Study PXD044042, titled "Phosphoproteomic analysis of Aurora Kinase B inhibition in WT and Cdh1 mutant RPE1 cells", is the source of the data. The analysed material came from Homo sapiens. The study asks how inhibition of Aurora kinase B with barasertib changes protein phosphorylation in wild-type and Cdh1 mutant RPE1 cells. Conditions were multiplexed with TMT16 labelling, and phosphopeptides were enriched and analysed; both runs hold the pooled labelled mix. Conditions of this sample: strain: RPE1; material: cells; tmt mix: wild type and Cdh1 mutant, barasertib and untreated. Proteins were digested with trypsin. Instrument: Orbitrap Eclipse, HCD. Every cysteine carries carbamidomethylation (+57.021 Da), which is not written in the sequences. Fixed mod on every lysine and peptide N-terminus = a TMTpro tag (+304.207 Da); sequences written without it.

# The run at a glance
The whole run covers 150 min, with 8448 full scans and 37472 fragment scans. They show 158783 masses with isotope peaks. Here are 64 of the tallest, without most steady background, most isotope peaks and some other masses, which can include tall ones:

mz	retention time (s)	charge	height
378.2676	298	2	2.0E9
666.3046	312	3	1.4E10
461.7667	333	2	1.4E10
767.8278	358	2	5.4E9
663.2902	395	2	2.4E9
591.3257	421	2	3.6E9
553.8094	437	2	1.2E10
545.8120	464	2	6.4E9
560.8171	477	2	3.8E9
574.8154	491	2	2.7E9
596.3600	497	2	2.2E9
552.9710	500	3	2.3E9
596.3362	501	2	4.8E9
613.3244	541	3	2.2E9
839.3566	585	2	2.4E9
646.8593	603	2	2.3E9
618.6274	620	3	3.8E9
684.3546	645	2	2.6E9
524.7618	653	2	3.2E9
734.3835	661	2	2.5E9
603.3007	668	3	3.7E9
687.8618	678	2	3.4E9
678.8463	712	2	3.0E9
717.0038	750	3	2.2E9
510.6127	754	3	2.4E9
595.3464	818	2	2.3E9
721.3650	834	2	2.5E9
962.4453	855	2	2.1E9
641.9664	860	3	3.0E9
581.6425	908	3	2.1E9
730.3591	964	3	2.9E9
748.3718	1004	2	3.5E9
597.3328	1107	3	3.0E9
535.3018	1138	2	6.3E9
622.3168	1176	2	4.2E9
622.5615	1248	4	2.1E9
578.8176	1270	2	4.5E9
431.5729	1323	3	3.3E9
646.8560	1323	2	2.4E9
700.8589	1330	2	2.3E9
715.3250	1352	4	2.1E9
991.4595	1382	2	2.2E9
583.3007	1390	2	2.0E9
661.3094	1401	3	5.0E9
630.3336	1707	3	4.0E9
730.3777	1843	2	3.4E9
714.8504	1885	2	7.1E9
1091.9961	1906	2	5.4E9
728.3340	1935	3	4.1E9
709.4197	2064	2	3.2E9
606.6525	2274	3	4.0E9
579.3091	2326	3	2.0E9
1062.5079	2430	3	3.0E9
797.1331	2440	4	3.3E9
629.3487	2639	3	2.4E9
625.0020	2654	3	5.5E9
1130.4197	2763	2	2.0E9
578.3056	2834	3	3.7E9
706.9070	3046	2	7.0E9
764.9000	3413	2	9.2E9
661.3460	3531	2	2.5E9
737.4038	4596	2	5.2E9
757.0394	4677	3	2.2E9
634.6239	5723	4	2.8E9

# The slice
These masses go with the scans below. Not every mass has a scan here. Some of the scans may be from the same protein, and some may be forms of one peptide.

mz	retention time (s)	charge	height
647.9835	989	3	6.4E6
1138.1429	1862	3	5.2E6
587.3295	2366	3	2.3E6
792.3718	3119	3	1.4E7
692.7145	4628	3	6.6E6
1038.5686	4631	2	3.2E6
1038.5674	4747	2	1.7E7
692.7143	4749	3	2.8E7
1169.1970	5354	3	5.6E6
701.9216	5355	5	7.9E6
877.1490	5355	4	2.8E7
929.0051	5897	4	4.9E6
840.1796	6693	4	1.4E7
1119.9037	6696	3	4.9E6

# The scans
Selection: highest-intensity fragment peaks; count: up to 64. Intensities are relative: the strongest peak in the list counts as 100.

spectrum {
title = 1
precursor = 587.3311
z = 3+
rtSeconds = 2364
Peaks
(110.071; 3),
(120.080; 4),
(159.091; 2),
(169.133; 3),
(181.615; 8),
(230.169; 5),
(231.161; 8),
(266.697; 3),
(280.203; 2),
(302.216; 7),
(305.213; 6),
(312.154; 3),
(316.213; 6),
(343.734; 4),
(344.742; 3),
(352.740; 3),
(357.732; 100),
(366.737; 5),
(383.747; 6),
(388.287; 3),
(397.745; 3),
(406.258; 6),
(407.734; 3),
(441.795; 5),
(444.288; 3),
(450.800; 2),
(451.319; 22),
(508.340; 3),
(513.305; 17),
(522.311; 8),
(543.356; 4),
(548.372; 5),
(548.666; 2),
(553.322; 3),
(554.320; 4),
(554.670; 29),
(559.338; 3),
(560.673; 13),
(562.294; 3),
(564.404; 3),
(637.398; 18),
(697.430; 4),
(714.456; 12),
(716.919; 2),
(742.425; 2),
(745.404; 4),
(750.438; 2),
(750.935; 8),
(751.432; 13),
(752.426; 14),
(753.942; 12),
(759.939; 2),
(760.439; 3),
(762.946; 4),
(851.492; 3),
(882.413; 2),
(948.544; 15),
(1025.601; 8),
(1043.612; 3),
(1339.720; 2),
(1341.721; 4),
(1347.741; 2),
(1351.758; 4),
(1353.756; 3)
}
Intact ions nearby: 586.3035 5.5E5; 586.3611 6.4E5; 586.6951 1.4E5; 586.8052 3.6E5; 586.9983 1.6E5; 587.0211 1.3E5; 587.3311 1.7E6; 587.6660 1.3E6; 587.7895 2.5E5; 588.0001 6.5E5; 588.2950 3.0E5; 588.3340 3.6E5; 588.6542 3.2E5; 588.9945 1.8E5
Fragment matches: 159.091 -> imm(W) | 231.161 -> b1++ | 305.213 -> cleaved tag | 312.154 -> int(PVD) | 316.213 -> b3++ | 357.732 -> b4-H3PO4++ | 406.258 -> b5-H3PO4++ | 451.319 -> y1 | 513.305 -> b7-H3PO4++ | 543.356 -> b2-NH3 | 554.670 -> prec-H3PO4+++ | 562.294 -> b7++ | 637.398 -> y2 | 714.456 -> b4-H3PO4 | 752.426 -> y3 | 851.492 -> y4 | 948.544 -> y5 | 1025.601 -> b7-H3PO4
Peptide: RVAT[+79.9663]PVDWK
Conf.: very strong
Lower-ranked matches: none close
Protein: Peroxiredoxin-6 (PRDX6, P30041)

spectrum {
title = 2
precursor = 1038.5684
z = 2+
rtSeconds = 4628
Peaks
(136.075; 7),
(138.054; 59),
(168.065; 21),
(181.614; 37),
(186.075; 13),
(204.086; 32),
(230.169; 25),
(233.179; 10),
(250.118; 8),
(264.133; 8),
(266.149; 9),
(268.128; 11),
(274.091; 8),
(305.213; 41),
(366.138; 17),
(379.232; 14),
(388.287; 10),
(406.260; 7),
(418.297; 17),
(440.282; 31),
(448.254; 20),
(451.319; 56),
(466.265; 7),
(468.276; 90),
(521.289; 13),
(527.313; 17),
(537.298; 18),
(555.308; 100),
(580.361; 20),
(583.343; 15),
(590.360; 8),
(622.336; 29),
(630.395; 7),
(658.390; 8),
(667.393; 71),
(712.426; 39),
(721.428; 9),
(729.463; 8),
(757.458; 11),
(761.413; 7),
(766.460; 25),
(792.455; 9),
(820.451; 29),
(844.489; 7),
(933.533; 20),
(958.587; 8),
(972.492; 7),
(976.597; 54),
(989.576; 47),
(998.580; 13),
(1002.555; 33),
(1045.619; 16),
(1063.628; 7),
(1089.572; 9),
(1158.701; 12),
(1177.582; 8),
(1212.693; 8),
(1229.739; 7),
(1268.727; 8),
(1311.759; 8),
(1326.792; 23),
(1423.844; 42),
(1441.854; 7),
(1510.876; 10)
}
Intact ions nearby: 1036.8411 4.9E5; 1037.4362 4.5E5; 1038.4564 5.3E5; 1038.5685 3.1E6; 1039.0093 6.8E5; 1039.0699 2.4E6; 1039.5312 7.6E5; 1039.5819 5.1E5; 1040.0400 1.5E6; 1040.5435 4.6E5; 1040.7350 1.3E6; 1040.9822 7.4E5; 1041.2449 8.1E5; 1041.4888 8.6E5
Fragment matches: 136.075 -> imm(Y) | 266.149 -> int(PPA) | 305.213 -> cleaved tag | 379.232 -> int(PPAI) | 440.282 -> a1 | 451.319 -> y1 | 468.276 -> b1 | 527.313 -> a2 | 537.298 -> b2-H2O | 555.308 -> b2 | 580.361 -> y2 | 667.393 -> y3 | 712.426 -> y11-H3PO4++ | 761.413 -> y11++ | 766.460 -> y4 | 792.455 -> a5 | 820.451 -> b5 | 933.533 -> b6 | 958.587 -> y6-H2O | 976.597 -> y6 | 989.576 -> prec-H3PO4++ | 1002.555 -> b7-H3PO4 | 1045.619 -> y7-H3PO4 | 1158.701 -> y8-H3PO4 | 1212.693 -> b9-H3PO4 | 1229.739 -> y9-H3PO4 | 1311.759 -> b10-H3PO4 | 1326.792 -> y10-H3PO4 | 1423.844 -> y11-H3PO4 | 1510.876 -> y12-H3PO4
Peptide: YSPPAIS[+79.9663]PLVSEK
Conf.: very strong
Lower-ranked matches: none close
Protein: Ubiquitin carboxyl-terminal hydrolase 10 (USP10, Q14694)

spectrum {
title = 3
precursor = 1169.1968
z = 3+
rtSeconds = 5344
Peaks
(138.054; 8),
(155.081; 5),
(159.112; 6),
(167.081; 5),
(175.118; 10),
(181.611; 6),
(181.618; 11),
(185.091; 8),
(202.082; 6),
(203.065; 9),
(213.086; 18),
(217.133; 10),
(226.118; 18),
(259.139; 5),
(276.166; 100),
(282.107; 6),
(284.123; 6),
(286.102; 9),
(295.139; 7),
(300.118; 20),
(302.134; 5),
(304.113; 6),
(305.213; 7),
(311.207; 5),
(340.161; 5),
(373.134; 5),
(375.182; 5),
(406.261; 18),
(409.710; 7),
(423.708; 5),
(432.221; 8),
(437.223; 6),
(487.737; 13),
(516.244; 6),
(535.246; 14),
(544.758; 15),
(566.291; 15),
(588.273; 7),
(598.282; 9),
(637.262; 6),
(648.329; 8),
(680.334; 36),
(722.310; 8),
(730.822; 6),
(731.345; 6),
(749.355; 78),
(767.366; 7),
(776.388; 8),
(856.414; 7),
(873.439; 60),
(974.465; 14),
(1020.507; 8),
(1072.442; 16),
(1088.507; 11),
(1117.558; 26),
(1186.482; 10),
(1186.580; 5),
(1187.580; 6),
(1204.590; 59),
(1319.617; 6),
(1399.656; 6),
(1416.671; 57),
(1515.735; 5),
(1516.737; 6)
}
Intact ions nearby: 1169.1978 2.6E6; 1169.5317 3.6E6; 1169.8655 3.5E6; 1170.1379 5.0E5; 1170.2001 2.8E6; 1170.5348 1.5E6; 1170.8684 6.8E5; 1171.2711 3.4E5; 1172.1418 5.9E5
Fragment matches: 155.081 -> int(PG) | 167.081 -> int(SP-H2O) | 175.118 -> y1 | 185.091 -> int(SP) | 202.082 -> int(NS) | 203.065 -> int(DS) | 213.086 -> int(PD) | 226.118 -> int(PQ) | 259.139 -> y2-NH3 | 276.166 -> y2 | 282.107 -> int(PDS-H2O) | 284.123 -> int(DSV-H2O) | 286.102 -> int(STD-H2O) | 300.118 -> int(PDS) | 302.134 -> int(DSV) | 304.113 -> int(STD) | 305.213 -> cleaved tag | 340.161 -> int(PQN) | 406.261 -> b1 | 437.223 -> y9++ | 535.246 -> y5 | 566.291 -> b2 | 648.329 -> y6 | 680.334 -> b3 | 749.355 -> b4-H3PO4 | 776.388 -> y8 | 856.414 -> y9-NH3 | 873.439 -> y9 | 974.465 -> b6-H3PO4 | 1020.507 -> y10 | 1072.442 -> b6 | 1088.507 -> b7-H3PO4 | 1117.558 -> y11 | 1186.482 -> b7 | 1186.580 -> y12-H2O | 1187.580 -> y12-H2O M+1 | 1204.590 -> y12 | 1319.617 -> y13 | 1399.656 -> y14-NH3 | 1416.671 -> y14 | 1515.735 -> y15 | 1516.737 -> y15 M+1
Peptide: TCNS[+79.9663]PQNSTDSVSDIVPDSPFPGALGSDTR
Conf.: very strong
Lower-ranked matches: none close
Protein: Ubiquitin carboxyl-terminal hydrolase 10 (USP10, Q14694)

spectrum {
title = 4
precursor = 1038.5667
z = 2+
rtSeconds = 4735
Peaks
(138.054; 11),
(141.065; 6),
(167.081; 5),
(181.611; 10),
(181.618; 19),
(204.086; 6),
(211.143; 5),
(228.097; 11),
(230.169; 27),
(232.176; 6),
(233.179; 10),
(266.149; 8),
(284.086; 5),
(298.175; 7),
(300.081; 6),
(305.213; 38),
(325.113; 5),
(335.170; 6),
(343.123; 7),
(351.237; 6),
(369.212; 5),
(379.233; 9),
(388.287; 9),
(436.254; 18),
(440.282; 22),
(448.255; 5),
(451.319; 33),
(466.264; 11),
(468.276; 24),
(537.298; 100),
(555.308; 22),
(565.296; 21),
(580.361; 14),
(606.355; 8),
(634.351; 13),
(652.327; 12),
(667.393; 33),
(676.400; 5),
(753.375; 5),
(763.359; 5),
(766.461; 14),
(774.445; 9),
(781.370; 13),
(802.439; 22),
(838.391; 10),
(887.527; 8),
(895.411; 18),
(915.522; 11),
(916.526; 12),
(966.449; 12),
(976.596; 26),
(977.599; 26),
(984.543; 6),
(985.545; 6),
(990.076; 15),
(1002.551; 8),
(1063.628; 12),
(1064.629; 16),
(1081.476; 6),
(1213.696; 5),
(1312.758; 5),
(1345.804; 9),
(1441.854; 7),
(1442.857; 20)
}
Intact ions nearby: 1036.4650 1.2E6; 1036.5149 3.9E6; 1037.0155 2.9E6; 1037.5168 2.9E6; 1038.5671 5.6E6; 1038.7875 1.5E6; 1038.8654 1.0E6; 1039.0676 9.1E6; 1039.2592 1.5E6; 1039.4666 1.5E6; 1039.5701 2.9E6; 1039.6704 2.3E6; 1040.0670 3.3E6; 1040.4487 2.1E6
Same precursor as scan 2, but 2 min later. A modification may sit on another residue here, which would move the fragments between the two sites. The peaks in common include that scan's b1, y1, y2, y3, y4 and y6.
Fragment matches: 266.149 -> int(PPA) | 298.175 -> int(ISP) | 305.213 -> cleaved tag | 369.212 -> int(PAIS) | 379.233 -> int(PPAI) | 440.282 -> a1 | 451.319 -> y1 | 466.264 -> int(PPAIS) | 468.276 -> b1 | 537.298 -> b2-H3PO4 | 580.361 -> y2 | 634.351 -> b3-H3PO4 | 667.393 -> y3 | 766.461 -> y4 | 802.439 -> b5-H3PO4 | 915.522 -> b6-H3PO4 | 916.526 -> b6-H3PO4 M+1 | 976.596 -> y6 | 977.599 -> y6 M+1 | 1002.551 -> b7-H3PO4 | 1063.628 -> y7 | 1064.629 -> y7 M+1 | 1441.854 -> y11
Peptide: YS[+79.9663]PPAISPLVSEK
Conf.: very strong
Lower-ranked matches: none close
Protein: Ubiquitin carboxyl-terminal hydrolase 10 (USP10, Q14694)

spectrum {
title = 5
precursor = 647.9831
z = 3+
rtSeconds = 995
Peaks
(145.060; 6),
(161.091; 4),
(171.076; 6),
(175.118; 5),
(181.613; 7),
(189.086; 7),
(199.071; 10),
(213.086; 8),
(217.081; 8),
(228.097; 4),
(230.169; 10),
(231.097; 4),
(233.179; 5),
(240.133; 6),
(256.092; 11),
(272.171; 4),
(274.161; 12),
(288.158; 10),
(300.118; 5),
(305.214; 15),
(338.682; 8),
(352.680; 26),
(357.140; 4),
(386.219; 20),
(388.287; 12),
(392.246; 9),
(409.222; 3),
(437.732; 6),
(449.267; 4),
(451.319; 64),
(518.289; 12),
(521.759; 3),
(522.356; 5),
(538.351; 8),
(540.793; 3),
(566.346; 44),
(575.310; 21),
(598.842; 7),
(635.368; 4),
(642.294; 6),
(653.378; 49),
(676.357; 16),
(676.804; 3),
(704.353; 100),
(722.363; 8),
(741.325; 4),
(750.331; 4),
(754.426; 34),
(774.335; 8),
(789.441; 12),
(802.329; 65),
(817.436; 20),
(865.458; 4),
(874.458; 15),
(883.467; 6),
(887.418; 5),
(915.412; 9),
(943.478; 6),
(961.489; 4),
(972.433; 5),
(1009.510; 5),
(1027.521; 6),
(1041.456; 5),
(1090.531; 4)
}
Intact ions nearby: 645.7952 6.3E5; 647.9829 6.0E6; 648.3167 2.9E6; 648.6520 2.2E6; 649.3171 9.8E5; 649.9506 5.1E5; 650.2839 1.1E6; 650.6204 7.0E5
Fragment matches: 145.060 -> int(GS) | 161.091 -> int(TS-CO) | 171.076 -> int(TS-H2O) | 189.086 -> int(TS) | 199.071 -> int(SE-H2O) | 213.086 -> int(ET-H2O) | 217.081 -> int(SE) | 231.097 -> int(ET) | 305.214 -> cleaved tag | 392.246 -> b1 | 449.267 -> b2 | 451.319 -> y1 | 518.289 -> b3-H3PO4 | 566.346 -> y2 | 575.310 -> b4-H3PO4 | 635.368 -> y3-H2O | 653.378 -> y3 | 704.353 -> b5-H3PO4 | 754.426 -> y4 | 774.335 -> a5 | 802.329 -> b5 | 817.436 -> b6-H3PO4 | 865.458 -> y5-H2O | 874.458 -> b7-H3PO4 | 883.467 -> y5 | 887.418 -> a6 | 915.412 -> b6 | 961.489 -> b8-H3PO4 | 972.433 -> b7 | 1009.510 -> y7-H2O | 1027.521 -> y7 | 1041.456 -> b8-H2O | 1090.531 -> b9-H3PO4
Peptide: SGS[+79.9663]GEIGSETSDK
Conf.: very strong
Lower-ranked matches: none close
Protein: Bridge-like lipid transfer protein family member 3B (BLTP3B, A0JNW5)

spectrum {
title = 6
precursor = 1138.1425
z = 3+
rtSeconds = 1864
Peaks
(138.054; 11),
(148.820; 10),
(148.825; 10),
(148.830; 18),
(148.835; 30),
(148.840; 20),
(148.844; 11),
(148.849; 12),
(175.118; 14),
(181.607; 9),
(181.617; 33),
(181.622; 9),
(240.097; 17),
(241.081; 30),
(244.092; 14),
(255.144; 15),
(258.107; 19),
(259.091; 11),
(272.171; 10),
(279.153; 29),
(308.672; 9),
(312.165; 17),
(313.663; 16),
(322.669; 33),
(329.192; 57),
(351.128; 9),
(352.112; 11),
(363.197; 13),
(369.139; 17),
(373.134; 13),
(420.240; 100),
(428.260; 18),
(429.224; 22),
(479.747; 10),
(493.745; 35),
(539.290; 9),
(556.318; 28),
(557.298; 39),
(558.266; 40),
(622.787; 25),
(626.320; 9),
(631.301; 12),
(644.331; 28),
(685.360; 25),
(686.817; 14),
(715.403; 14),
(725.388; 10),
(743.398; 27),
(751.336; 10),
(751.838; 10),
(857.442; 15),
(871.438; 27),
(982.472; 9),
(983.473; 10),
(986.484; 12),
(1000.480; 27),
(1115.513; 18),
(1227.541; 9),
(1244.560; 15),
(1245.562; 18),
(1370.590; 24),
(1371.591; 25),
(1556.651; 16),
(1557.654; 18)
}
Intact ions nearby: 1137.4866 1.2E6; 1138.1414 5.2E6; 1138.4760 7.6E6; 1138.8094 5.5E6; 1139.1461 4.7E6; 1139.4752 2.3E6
Fragment matches: 175.118 -> y1 | 240.097 -> int(EQ-H2O) | 241.081 -> int(EE-H2O) | 244.092 -> int(NE) | 255.144 -> y2-NH3 | 258.107 -> int(EQ) | 259.091 -> int(EE) | 272.171 -> y2 | 279.153 -> b2++ | 312.165 -> y3-NH3 | 313.663 -> b3-H3PO4++ | 329.192 -> y3 | 363.197 -> b4-H3PO4++ | 373.134 -> int(NEE) | 420.240 -> b1 | 428.260 -> y4 | 539.290 -> b2-H2O | 556.318 -> y5 | 557.298 -> b2 | 626.320 -> b3-H3PO4 | 685.360 -> y6 | 725.388 -> b4-H3PO4 | 871.438 -> y7 | 982.472 -> y8-H2O | 983.473 -> y8-H2O M+1 | 1000.480 -> y8 | 1115.513 -> y9 | 1244.560 -> y10 | 1245.562 -> y10 M+1 | 1370.590 -> y12-H2O | 1371.591 -> y12-H2O M+1 | 1556.651 -> y14-H2O | 1557.654 -> y14-H2O M+1
Peptide: N[+0.9840]HS[+79.9663]VNEEEQEEQGEGSEDEWEQVGPR
Conf.: strong
Lower-ranked matches: none close
Protein: Ubiquitin carboxyl-terminal hydrolase 10 (USP10, Q14694)

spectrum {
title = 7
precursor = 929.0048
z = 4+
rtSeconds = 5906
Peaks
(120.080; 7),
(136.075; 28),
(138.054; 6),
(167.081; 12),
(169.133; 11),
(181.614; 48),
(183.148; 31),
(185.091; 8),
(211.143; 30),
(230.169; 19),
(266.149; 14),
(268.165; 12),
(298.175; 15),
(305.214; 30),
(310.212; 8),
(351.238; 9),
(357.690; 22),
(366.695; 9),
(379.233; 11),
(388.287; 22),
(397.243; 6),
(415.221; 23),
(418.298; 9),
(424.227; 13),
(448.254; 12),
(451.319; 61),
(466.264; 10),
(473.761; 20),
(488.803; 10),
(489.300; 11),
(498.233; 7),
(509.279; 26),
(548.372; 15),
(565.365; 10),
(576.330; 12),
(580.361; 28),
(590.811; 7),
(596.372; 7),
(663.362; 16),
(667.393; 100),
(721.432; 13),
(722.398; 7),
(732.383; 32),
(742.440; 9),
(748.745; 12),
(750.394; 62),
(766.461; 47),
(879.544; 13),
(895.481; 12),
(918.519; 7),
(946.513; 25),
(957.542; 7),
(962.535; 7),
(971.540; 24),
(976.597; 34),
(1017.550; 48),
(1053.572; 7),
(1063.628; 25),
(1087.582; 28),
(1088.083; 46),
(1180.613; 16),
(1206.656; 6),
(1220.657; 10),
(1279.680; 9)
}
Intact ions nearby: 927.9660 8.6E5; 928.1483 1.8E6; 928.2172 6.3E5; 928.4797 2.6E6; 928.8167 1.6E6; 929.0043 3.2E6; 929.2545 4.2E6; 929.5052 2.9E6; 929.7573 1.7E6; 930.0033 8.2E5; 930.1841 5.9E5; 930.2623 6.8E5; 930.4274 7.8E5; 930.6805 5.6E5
Against scan 2, this peptide measures about 1636.87 Da heavier. Shared peaks include that scan's y1, y2, y3, y4 and y6.
Fragment matches: 136.075 -> imm(Y) | 167.081 -> int(SP-H2O) | 183.148 -> int(PL-CO) | 185.091 -> int(SP) | 211.143 -> int(PL) | 266.149 -> int(PPA) | 268.165 -> int(PVA) | 298.175 -> int(ISP) | 305.214 -> cleaved tag | 310.212 -> int(PLV) | 379.233 -> int(PPAI) | 397.243 -> int(SPLV) | 451.319 -> y1 | 466.264 -> int(PPAIS) | 488.803 -> y6++ | 489.300 -> b2 | 576.330 -> b3 | 580.361 -> y2 | 596.372 -> int(KY) | 663.362 -> b4 | 667.393 -> y3 | 721.432 -> y11++ | 722.398 -> a5 | 732.383 -> b5-H2O | 750.394 -> b5 | 766.461 -> y4 | 879.544 -> y5 | 918.519 -> a7 | 946.513 -> b7 | 962.535 -> b13-H2O++ | 971.540 -> b13++ | 976.597 -> y6 | 1017.550 -> b8 | 1063.628 -> y7 | 1087.582 -> b15-H3PO4++ | 1088.083 -> b15-H3PO4++ M+1 | 1180.613 -> b9 | 1279.680 -> b10
Peptide: PSSSSPVAYVETKYS[+79.9663]PPAISPLVSEK
Conf.: moderate
Lower-ranked matches: PSSSSPVAYVET[+79.9663]KYSPPAISPLVSEK, very weak
Localization is not certain.
Protein: Ubiquitin carboxyl-terminal hydrolase 10 (USP10, Q14694)

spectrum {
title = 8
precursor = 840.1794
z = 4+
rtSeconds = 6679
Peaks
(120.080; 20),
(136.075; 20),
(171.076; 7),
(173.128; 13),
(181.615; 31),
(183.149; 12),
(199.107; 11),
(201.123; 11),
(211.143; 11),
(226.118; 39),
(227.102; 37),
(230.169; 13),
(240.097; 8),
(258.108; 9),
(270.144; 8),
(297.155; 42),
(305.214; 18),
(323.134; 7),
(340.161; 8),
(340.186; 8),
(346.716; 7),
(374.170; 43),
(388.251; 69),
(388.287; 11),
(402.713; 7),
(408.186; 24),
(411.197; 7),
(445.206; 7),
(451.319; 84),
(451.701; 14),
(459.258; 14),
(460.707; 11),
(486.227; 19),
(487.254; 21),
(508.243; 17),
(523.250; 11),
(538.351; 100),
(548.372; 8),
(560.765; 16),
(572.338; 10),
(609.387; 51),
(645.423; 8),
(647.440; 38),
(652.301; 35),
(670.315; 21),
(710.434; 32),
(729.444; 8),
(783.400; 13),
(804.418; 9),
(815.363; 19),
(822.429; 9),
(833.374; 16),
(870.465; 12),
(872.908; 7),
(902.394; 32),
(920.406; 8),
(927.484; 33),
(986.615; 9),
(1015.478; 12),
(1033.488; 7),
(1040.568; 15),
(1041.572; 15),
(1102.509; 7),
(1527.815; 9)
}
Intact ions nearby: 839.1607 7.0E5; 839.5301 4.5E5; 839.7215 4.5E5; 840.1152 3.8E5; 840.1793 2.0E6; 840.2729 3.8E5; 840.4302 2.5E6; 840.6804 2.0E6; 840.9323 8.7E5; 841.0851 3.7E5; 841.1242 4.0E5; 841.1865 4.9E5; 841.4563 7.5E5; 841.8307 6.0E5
Fragment matches: 120.080 -> imm(F) | 136.075 -> imm(Y) | 173.128 -> int(SI-CO) | 199.107 -> int(PE-CO) | 201.123 -> int(SI) | 226.118 -> int(PQ) | 227.102 -> int(PE) | 297.155 -> int(PQA) | 305.214 -> cleaved tag | 340.161 -> int(NPQ) | 346.716 -> y4-H2O++ | 374.170 -> int(PEF) | 411.197 -> int(NPQA) | 445.206 -> int(APEF) | 451.319 -> y1 | 486.227 -> b1 | 487.254 -> int(PEFI) | 523.250 -> int(PQAPE) | 538.351 -> y2 | 572.338 -> b3-H3PO4 | 609.387 -> y3 | 652.301 -> b3-H2O | 670.315 -> b3 | 710.434 -> y4 | 815.363 -> b4-H2O | 822.429 -> b5-H3PO4 | 833.374 -> b4 | 870.465 -> y5 | 902.394 -> b5-H2O | 920.406 -> b5 | 927.484 -> y6 | 1015.478 -> b6-H2O | 1033.488 -> b6 | 1040.568 -> y7 | 1041.572 -> y7 M+1 | 1102.509 -> b7-H2O
Peptide: T[+79.9663]PSYSISSTLNPQAPEFILGCTASK
Conf.: very strong
Lower-ranked matches: none close
Protein: Ubiquitin carboxyl-terminal hydrolase 10 (USP10, Q14694)

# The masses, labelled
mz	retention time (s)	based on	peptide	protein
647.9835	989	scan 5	SGS[+79.9663]GEIGSETSDK	BLTP3B
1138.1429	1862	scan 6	N[+0.9840]HS[+79.9663]VNEEEQEEQGEGSEDEWEQVGPR	USP10
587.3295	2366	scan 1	RVAT[+79.9663]PVDWK	PRDX6
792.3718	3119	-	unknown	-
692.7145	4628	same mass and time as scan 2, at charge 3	YSPPAIS[+79.9663]PLVSEK	USP10
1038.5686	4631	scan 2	YSPPAIS[+79.9663]PLVSEK	USP10
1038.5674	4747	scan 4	YS[+79.9663]PPAISPLVSEK	USP10
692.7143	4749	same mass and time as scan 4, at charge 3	YS[+79.9663]PPAISPLVSEK	USP10
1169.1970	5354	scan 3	TCNS[+79.9663]PQNSTDSVSDIVPDSPFPGALGSDTR	USP10
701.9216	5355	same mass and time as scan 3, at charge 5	TCNS[+79.9663]PQNSTDSVSDIVPDSPFPGALGSDTR	USP10
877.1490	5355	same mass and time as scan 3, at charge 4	TCNS[+79.9663]PQNSTDSVSDIVPDSPFPGALGSDTR	USP10
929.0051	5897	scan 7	PSSSSPVAYVETKYS[+79.9663]PPAISPLVSEK (site uncertain)	USP10
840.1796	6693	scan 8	T[+79.9663]PSYSISSTLNPQAPEFILGCTASK	USP10
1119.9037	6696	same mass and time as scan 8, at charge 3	T[+79.9663]PSYSISSTLNPQAPEFILGCTASK	USP10

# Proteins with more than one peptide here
- Scans 2, 3, 4, 6, 7 and 8: 5 peptides of Ubiquitin carboxyl-terminal hydrolase 10 (USP10, Q14694). These scans cover residues 74-98, 208-237, 351-376 and 561-586 of its 798 residues.